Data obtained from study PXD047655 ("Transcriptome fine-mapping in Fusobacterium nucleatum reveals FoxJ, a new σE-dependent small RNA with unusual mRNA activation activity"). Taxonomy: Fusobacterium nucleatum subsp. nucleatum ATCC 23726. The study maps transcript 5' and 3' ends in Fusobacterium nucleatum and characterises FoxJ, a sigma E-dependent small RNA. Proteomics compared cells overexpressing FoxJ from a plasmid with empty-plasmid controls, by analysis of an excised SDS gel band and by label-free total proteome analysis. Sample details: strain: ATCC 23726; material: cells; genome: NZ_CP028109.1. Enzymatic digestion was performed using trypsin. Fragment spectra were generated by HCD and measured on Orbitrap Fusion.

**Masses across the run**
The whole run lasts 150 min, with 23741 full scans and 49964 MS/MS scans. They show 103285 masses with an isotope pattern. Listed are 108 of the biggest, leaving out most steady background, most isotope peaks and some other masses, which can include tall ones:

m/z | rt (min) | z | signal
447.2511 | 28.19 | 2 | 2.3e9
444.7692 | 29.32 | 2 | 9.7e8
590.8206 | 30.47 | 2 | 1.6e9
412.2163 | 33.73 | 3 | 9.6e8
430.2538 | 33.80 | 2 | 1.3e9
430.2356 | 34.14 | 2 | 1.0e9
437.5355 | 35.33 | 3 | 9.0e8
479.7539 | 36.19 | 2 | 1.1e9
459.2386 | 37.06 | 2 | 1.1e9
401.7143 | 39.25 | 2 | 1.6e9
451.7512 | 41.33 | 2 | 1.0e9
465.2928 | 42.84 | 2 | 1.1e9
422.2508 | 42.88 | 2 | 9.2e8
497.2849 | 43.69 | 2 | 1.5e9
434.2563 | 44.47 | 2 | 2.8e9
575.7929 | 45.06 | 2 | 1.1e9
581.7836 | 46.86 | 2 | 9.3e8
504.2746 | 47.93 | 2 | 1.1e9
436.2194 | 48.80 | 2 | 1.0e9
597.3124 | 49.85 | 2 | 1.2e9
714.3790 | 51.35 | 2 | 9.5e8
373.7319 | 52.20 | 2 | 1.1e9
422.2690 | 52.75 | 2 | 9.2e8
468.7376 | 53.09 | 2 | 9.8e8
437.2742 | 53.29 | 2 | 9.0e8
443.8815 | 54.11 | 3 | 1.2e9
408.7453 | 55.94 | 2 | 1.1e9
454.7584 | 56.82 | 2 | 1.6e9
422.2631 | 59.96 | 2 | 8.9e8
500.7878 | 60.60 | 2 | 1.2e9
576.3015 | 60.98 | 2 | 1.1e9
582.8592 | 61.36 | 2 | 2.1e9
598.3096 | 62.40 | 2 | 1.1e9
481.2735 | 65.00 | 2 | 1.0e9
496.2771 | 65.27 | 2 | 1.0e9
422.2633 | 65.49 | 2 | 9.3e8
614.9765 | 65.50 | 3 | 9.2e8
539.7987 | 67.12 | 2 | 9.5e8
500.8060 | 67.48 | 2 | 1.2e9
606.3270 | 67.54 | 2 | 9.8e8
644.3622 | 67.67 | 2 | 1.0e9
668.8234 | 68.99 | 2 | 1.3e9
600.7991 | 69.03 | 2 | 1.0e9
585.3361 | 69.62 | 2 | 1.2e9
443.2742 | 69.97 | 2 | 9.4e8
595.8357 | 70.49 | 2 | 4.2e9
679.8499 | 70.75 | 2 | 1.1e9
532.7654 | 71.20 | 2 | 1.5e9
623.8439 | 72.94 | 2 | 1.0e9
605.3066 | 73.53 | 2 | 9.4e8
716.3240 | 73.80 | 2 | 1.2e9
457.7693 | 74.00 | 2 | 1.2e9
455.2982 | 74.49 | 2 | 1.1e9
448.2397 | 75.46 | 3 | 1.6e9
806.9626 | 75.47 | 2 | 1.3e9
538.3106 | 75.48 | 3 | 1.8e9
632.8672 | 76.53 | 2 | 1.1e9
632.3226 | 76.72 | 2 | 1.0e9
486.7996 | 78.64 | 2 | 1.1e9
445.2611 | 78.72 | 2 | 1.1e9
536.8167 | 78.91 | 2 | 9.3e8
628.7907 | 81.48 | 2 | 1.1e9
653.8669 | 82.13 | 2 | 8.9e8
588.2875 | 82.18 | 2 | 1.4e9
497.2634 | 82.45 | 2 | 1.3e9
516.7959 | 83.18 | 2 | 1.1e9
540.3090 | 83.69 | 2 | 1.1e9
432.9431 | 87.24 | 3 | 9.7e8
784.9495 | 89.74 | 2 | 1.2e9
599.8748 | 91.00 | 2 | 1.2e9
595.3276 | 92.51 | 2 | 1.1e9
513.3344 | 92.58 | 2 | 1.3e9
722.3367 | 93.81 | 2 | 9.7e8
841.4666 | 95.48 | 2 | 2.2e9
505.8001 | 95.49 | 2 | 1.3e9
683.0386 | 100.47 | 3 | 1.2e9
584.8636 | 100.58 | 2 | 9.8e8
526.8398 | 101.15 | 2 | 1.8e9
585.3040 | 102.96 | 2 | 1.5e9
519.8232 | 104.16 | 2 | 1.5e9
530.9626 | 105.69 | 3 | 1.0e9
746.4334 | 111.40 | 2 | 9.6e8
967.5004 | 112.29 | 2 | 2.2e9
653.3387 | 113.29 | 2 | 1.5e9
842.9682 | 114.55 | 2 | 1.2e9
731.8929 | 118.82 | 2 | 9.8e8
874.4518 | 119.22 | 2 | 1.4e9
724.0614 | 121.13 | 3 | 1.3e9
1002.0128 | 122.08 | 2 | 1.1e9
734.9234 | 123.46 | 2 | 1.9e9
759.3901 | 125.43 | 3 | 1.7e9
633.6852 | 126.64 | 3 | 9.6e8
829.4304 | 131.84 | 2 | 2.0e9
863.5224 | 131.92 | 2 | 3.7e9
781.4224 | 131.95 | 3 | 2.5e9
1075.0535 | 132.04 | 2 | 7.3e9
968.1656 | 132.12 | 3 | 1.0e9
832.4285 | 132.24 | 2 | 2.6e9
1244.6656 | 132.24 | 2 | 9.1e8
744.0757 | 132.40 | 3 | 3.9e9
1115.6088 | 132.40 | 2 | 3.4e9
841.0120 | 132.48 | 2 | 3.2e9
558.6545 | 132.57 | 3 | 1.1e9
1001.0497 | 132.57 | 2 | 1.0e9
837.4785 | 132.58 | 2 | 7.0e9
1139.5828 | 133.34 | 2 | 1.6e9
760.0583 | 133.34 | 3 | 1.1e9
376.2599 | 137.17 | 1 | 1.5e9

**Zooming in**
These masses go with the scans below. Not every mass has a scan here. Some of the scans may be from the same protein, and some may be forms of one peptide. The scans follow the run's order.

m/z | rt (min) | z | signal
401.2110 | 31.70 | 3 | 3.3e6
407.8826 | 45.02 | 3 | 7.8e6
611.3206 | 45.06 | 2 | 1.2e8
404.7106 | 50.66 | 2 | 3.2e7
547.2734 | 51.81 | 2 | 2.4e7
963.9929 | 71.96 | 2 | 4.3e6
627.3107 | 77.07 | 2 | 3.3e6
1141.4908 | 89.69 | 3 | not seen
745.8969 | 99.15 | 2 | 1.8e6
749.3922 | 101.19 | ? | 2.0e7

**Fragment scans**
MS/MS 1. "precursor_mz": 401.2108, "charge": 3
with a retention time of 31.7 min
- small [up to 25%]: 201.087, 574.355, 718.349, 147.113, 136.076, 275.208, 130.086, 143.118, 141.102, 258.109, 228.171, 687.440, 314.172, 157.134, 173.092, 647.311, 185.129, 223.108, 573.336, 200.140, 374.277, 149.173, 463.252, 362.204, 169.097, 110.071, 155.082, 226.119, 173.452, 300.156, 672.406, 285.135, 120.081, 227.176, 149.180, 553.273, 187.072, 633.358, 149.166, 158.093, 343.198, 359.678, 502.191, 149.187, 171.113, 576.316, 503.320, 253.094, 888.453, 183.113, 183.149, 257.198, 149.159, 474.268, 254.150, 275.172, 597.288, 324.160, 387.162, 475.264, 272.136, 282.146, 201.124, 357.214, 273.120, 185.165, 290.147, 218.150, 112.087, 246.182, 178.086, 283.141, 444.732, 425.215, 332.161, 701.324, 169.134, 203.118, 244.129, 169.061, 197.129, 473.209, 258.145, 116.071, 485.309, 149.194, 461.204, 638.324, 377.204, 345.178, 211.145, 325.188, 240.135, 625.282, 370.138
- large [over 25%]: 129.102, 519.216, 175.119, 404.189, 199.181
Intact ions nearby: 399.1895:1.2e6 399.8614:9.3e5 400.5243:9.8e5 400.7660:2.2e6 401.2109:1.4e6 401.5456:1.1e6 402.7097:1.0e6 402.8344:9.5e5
Peak annotations: R-NH3 immonium at 112.087, a2 at 157.134, y1-NH3 at 158.093, y1 at 175.119, b2 at 185.129, int AEG at 258.109, y2-H2O at 272.136, y2-NH3 at 273.120, int EGI-H2O at 282.146, y2 at 290.147, int EGI at 300.156, b3 at 314.172, y5^2+ at 324.160, y6^2+ at 359.678, y3-NH3 at 387.162, y3 at 404.189, y8^2+ at 444.732, y4-NH3 at 502.191, y4 at 519.216, y5 at 647.311, y6-NH3 at 701.324, y6 at 718.349, y8 at 888.453
Assignment: IAEGIAKN[Deamidated]NDR [firm, 98%]

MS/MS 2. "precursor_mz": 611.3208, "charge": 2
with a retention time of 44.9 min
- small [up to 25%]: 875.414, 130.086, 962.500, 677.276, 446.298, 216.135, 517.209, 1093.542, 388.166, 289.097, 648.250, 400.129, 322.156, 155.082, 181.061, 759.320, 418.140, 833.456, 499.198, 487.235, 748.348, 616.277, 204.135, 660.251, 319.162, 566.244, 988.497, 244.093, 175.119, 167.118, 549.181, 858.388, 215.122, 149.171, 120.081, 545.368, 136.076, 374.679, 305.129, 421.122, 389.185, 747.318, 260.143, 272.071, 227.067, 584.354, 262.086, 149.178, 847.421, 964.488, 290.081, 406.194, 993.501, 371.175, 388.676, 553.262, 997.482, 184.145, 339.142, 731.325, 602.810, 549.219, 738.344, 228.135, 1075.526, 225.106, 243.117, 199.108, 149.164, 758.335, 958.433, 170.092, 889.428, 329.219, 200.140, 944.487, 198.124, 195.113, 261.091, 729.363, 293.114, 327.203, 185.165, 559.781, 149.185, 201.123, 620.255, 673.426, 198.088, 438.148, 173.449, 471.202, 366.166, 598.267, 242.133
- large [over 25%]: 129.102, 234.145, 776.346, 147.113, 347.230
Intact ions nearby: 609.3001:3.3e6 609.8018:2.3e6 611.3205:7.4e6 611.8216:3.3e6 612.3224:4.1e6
Peak annotations: y1-H2O at 129.102, y1-NH3 at 130.086, y1 at 147.113, int QV-CO at 200.140, int LS at 201.123, y2-H2O at 216.135, int QV at 228.135, y2 at 234.145, b2-H2O at 242.133, b2-NH3 at 243.117, b2 at 260.143, int ME at 261.091, int EC[Carbamidomethyl]-CO at 262.086, int EC[Carbamidomethyl]-H2O at 272.071, int C[Carbamidomethyl]Q at 289.097, int EC[Carbamidomethyl] at 290.081, int QVV at 327.203, y3-H2O at 329.219, b5^2+ at 339.142, y3 at 347.230, b3-H2O at 371.175, int C[Carbamidomethyl]QV at 388.166, b6^2+ at 388.676, b3 at 389.185, int EC[Carbamidomethyl]Q-H2O at 400.129, int EC[Carbamidomethyl]Q at 418.140, int MEC[Carbamidomethyl] at 421.122, y4 at 446.298, int C[Carbamidomethyl]QVV at 487.235, int EC[Carbamidomethyl]QV at 517.209, y5 at 545.368, int MEC[Carbamidomethyl]Q at 549.181, b4 at 549.219, parent-NH3^2+ at 602.810, b5-NH3 at 660.251, y6 at 673.426, b5 at 677.276, a6 at 748.348, b6-H2O at 758.335, b6-NH3 at 759.320, b6 at 776.346, y7 at 833.456, a7 at 847.421, b7-NH3 at 858.388, b7 at 875.414, y8-H2O at 944.487, y8 at 962.500, b8 at 988.497, b9 at 1075.526, y9 at 1093.542
Assignment: KMEC[Carbamidomethyl]QVVLSK [firm, 99%]

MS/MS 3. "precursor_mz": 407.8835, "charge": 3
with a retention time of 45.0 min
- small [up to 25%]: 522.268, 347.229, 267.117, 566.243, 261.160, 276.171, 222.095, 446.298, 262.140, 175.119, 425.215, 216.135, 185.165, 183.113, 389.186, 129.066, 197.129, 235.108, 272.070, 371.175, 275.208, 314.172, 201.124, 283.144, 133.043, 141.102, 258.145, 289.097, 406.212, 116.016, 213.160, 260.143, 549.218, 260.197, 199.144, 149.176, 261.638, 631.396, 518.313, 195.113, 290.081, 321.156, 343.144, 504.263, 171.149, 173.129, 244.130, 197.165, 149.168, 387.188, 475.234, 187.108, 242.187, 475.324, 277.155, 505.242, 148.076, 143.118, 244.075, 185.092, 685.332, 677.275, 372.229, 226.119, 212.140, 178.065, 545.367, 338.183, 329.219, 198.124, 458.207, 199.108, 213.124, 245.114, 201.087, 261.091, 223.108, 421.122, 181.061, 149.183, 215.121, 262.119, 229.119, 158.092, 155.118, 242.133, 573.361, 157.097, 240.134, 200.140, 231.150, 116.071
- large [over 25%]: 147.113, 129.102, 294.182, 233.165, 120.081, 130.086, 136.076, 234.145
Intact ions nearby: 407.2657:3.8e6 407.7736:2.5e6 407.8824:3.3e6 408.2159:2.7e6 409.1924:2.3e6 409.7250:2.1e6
The same neutral mass as scan 2, at another charge and at about the same time. Shared peaks include scan 2's b3, b4, b5, y1, y2, y3, y4 and y5.
Peak annotations: y1-H2O at 129.102, y1-NH3 at 130.086, C(cam) immonium at 133.043, y1 at 147.113, y2-H2O at 216.135, y2 at 234.145, b2-H2O at 242.133, b2 at 260.143, y3-H2O at 329.219, y3 at 347.229, b3-H2O at 371.175, b3 at 389.186, int MEC[Carbamidomethyl] at 421.122, y4 at 446.298, y5 at 545.367, b4 at 549.218, b5 at 677.275
Assignment: KMEC[Carbamidomethyl]QVVLSK [firm, 99%]

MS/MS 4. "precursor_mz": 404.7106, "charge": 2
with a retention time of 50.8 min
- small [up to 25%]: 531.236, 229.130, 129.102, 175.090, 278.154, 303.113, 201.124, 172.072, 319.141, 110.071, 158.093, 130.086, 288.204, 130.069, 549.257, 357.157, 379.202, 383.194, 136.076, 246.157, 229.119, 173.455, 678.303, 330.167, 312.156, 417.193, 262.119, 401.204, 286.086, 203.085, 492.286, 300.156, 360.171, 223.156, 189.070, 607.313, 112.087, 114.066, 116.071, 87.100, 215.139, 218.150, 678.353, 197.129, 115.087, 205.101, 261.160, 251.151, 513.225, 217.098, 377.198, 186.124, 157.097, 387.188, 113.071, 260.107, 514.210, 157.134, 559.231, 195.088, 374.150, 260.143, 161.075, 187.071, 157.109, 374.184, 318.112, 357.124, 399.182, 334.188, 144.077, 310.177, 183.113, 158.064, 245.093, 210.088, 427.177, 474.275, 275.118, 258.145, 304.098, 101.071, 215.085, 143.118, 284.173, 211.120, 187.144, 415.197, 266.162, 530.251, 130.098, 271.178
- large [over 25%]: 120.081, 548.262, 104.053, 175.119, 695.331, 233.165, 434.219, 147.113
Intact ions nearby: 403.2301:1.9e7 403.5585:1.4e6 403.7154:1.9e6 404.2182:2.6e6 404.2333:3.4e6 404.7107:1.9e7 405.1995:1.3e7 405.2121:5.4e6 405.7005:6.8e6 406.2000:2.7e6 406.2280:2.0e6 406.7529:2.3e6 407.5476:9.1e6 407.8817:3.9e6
Peak annotations: M immonium at 104.053, R-NH3 immonium at 112.087, F immonium at 120.081, int NG-CO at 144.077, y1-H2O at 157.109, y1-NH3 at 158.093, int GM-CO at 161.075, int NG at 172.072, y1 at 175.119, int GM at 189.070, y2-NH3 at 229.130, a2 at 233.165, y2 at 246.157, int GMA at 260.107, b2 at 261.160, int FN at 262.119, int NGM at 303.113, int FNG at 319.141, y3-NH3 at 360.171, int NGMA at 374.150, y3 at 377.198, b4-NH3 at 415.197, y4-NH3 at 417.193, y4 at 434.219, y5-NH3 at 531.236, y5 at 548.262, y6-NH3 at 678.303, y6 at 695.331
Assignment: IFNGMAR [firm, 99%]
Likely also present: MADLTMK (2+), giving y1 at 147.113, b2 at 203.085, y2 at 278.154, b3 at 318.112, y3 at 379.202, y4 at 492.286, y5 at 607.313, y6 at 678.353

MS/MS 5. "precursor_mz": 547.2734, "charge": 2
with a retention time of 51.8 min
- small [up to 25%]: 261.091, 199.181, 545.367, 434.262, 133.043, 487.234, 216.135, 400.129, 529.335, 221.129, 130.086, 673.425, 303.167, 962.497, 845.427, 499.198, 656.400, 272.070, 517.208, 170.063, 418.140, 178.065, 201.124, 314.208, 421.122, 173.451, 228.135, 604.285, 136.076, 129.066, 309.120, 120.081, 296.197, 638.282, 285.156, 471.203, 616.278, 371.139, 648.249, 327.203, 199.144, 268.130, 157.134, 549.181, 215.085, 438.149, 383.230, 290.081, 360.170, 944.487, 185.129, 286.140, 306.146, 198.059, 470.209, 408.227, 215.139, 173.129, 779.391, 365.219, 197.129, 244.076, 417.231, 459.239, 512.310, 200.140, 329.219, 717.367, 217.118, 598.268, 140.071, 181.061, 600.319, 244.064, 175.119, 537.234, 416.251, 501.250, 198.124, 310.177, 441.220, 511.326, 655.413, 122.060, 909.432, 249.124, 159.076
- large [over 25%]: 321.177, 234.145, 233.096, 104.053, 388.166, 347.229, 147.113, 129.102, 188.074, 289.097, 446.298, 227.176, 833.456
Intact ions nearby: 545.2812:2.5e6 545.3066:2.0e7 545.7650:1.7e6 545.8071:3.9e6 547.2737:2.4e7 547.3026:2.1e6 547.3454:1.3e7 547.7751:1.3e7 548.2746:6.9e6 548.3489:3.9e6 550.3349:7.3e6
Against scan 2, the neutral mass is about 128.09 Da lighter. The peaks in common include that scan's y1, y2, y3, y4, y5, y6, y7 and y8. Shifted by that mass: scan 2's b3 to 261.091 (b2 here), b4 to 421.122 (b3 here), b5 to 549.181 (b4 here), b6 to 648.249 (b5 here).
Peak annotations: M immonium at 104.053, y1-H2O at 129.102, y1-NH3 at 130.086, C(cam) immonium at 133.043, y1 at 147.113, int LS-CO at 173.129, int VV at 199.144, int QV-CO at 200.140, int LS at 201.124, y4-NH3^2+ at 215.139, y2-H2O at 216.135, y2-NH3 at 217.118, int QV at 228.135, a2 at 233.096, y2 at 234.145, b2 at 261.091, int EC[Carbamidomethyl]-H2O at 272.070, int C[Carbamidomethyl]Q at 289.097, int EC[Carbamidomethyl] at 290.081, int QVV at 327.203, y3-H2O at 329.219, y3 at 347.229, int C[Carbamidomethyl]QV at 388.166, int EC[Carbamidomethyl]Q-H2O at 400.129, y7-H2O^2+ at 408.227, y7^2+ at 417.231, int EC[Carbamidomethyl]Q at 418.140, b3 at 421.122, y4 at 446.298, int C[Carbamidomethyl]QVV at 487.234, int EC[Carbamidomethyl]QV at 517.208, y5 at 545.367, b4 at 549.181, b5 at 648.249, y6-H2O at 655.413, y6-NH3 at 656.400, y6 at 673.425, y7 at 833.456, y8-H2O at 944.487, y8 at 962.497
Assignment: MEC[Carbamidomethyl]QVVLSK [firm, 99%]

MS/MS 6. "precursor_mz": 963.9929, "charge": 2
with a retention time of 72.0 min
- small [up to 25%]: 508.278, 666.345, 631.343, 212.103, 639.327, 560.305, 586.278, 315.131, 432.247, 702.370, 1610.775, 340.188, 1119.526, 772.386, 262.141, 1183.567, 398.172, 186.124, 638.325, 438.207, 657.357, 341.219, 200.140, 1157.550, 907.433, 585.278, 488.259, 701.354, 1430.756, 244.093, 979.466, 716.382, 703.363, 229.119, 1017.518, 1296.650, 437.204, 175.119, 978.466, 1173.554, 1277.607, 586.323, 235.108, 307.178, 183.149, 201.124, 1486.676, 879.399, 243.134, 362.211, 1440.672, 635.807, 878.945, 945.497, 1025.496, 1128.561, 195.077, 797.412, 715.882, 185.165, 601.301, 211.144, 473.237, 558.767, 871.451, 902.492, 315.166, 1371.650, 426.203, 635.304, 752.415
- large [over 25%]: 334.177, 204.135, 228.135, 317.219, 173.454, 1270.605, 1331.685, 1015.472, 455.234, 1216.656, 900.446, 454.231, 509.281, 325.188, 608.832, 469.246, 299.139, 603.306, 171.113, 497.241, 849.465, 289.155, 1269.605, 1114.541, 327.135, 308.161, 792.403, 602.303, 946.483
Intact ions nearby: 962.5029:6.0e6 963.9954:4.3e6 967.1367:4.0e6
Peak annotations: b2 at 171.113, y2 at 262.141, b3 at 334.177, y10-H2O^2+ at 586.323, y11-H2O^2+ at 666.345, y13^2+ at 797.412, y14^2+ at 878.945, y8-NH3 at 945.497, y11-H2O at 1331.685
Assignment: LGYFPC[Carbamidomethyl]LNFLLNNVDK [speculative, 35%]

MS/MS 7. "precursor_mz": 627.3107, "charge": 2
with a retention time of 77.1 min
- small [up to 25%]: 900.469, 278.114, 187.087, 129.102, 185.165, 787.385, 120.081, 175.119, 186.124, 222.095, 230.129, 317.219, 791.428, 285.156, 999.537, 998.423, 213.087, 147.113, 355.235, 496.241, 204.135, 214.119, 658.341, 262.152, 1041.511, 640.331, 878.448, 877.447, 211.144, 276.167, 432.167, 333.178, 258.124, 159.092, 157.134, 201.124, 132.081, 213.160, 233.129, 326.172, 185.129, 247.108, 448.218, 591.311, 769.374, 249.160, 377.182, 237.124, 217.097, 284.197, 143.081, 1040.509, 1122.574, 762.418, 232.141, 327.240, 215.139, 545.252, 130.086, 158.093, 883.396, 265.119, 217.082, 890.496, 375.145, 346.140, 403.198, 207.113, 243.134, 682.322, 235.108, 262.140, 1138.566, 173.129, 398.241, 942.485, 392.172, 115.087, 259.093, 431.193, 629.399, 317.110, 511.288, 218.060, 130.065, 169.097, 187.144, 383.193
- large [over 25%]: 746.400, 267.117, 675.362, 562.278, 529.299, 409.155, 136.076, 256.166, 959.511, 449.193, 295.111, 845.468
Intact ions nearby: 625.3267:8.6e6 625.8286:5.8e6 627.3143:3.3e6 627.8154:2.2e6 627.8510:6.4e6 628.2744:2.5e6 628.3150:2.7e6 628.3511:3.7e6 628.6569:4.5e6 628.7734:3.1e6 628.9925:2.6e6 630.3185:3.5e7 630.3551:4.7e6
Peak annotations: Y immonium at 136.076, int AI-CO at 157.134, y1-NH3 at 158.093, y1 at 175.119, int AI at 185.129, int NV-CO at 186.124, int NV at 214.119, int GC[Carbamidomethyl] at 218.060, y2 at 232.141, a2 at 267.117, int YN at 278.114, int VAI at 284.197, int NVA at 285.156, b2 at 295.111, int AIIG at 355.235, y3-NH3 at 375.145, int YNV at 377.182, y3 at 392.172, int NVAI at 398.241, b3 at 409.155, y4-NH3 at 432.167, int YNVA at 448.218, y4 at 449.193, y5-NH3 at 545.252, y5 at 562.278, y6-NH3 at 658.341, y6 at 675.362, y7 at 746.400, y8 at 845.468, y9-NH3 at 942.485, y9 at 959.511, y10 at 1122.574
Assignment: MYNVAIIGC[Carbamidomethyl]GR [firm, 99%]
Likely also present: AWDSNWYADK (2+), giving y1 at 147.113, b2 at 258.124, y2 at 262.140, y3 at 333.178, y4 at 496.241, y5 at 682.322, y7 at 883.396, y8 at 998.423

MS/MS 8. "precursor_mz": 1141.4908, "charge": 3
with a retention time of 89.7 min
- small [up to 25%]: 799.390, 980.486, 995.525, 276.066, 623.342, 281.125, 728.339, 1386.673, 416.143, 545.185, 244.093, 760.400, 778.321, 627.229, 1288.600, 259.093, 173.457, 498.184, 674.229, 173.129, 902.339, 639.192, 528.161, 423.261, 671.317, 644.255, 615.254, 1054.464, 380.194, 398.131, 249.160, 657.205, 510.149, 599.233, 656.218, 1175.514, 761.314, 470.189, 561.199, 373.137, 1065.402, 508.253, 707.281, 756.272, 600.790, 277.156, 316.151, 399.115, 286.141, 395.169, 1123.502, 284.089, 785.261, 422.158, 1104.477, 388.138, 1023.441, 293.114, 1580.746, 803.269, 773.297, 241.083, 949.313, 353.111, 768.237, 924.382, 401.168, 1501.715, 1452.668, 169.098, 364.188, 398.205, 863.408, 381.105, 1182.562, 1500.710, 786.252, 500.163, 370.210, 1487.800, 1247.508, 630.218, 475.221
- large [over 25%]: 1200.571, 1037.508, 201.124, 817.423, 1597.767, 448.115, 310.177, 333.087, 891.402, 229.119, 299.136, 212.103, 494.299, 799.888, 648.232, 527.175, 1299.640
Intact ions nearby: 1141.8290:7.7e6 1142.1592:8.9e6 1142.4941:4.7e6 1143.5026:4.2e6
Peak annotations: a2 at 201.124, int PN at 212.103, b2 at 229.119, int EE-H2O at 241.083, int NE at 244.093, int YL-CO at 249.160, int EE at 259.093, int DC[Carbamidomethyl] at 276.066, int YL at 277.156, int PNS-H2O at 281.125, b3 at 286.141, int EY at 293.114, int PNS at 299.136, y2 at 310.177, int SID at 316.151, int DC[Carbamidomethyl]G at 333.087, int YLS at 364.188, int NEE at 373.137, int EEE at 388.138, int GHEA at 395.169, int PNSV at 398.205, b4 at 401.168, int EGDN at 416.143, int EEY at 422.158, y3 at 423.261, int DC[Carbamidomethyl]GD at 448.115, y4 at 494.299, b5-NH3 at 498.184, y10^2+ at 600.790, y5 at 623.342, b6-NH3 at 627.229, b6 at 644.255, b7-NH3 at 756.272, y6 at 760.400, b7 at 773.297, y14^2+ at 799.390, y14^2+ 13C at 799.888, y7 at 817.423, b8 at 902.339, y8 at 980.486, y9 at 1037.508, b9 at 1065.402, y10-H2O at 1182.562, y10 at 1200.571, b11-H2O at 1247.508, y11 at 1299.640, y12 at 1386.673, y13 at 1500.710, y13 13C at 1501.715, y14-NH3 at 1580.746, y14 at 1597.767
Assignment: VEGDNEEEYLSIDC[Carbamidomethyl]GDPNSVYGYGHEALYK [firm, 99%]

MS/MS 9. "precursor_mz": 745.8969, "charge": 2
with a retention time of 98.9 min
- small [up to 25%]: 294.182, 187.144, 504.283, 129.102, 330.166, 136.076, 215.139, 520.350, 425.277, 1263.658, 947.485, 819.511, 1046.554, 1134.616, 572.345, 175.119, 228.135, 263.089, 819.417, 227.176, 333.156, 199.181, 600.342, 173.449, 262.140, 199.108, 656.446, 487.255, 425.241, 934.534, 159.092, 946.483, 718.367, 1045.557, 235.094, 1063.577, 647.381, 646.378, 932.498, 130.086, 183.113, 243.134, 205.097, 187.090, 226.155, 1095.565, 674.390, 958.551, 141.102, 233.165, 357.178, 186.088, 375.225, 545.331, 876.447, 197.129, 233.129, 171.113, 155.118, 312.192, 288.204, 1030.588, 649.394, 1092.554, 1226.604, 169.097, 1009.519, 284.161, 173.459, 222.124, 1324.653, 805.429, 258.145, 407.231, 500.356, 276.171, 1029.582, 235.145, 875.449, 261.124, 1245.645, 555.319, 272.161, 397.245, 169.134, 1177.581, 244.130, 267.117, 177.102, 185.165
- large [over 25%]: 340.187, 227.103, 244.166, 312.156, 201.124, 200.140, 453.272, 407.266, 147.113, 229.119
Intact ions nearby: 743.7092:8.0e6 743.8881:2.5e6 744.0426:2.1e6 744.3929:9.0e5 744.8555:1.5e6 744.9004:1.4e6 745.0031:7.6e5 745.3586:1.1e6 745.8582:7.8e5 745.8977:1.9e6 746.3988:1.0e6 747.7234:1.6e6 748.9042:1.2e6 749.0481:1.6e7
Peak annotations: Y immonium at 136.076, y1 at 175.119, a2 at 200.140, b2 at 228.135, y2 at 288.204, b3 at 357.178, y4 at 500.356, y6 at 656.446, y7 at 819.511, y8 at 934.534, y9-NH3 at 1046.554, y9 at 1063.577, y10 at 1134.616, y11-H2O at 1245.645, y11 at 1263.658
Assignment: NIEAEDYGVIVIR [firm, 99%]
Likely also present: DLTIVANDTGLIDK (2+), giving y1 at 147.113, b2 at 229.119, y2 at 262.140, b3 at 330.166, y3 at 375.225, y5 at 545.331, y6 at 646.378, y8 at 875.449, y9 at 946.483, y10 at 1045.557

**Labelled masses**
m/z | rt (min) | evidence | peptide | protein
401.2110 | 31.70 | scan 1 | IAEGIAKN[Deamidated]NDR | wlbA
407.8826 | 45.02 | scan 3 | KMEC[Carbamidomethyl]QVVLSK | wlbA
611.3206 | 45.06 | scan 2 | KMEC[Carbamidomethyl]QVVLSK | wlbA
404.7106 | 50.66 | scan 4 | IFNGMAR | wlbA
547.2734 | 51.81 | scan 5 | MEC[Carbamidomethyl]QVVLSK | wlbA
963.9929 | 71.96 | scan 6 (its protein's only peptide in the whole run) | LGYFPC[Carbamidomethyl]LNFLLNNVDK (only a guess) | Phage-Barnase-EndoU-ColicinE5/D-RelE like nuclease 4 domain-containing protein (A0A2N6TEE6), if the peptide is right (rests on one peptide)
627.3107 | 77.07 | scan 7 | MYNVAIIGC[Carbamidomethyl]GR | wlbA
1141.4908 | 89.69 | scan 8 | VEGDNEEEYLSIDC[Carbamidomethyl]GDPNSVYGYGHEALYK | wlbA
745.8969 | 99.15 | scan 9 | NIEAEDYGVIVIR | wlbA
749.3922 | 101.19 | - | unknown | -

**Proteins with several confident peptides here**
- Scans 1, 2, 3, 4, 5, 7, 8 and 9: 7 peptides of Oxidoreductase, NAD-binding domain protein (wlbA, D5RFG6). These scans cover residues 1-11, 16-26, 50-59, 152-158, 216-228 and 276-305 of its 359 residues.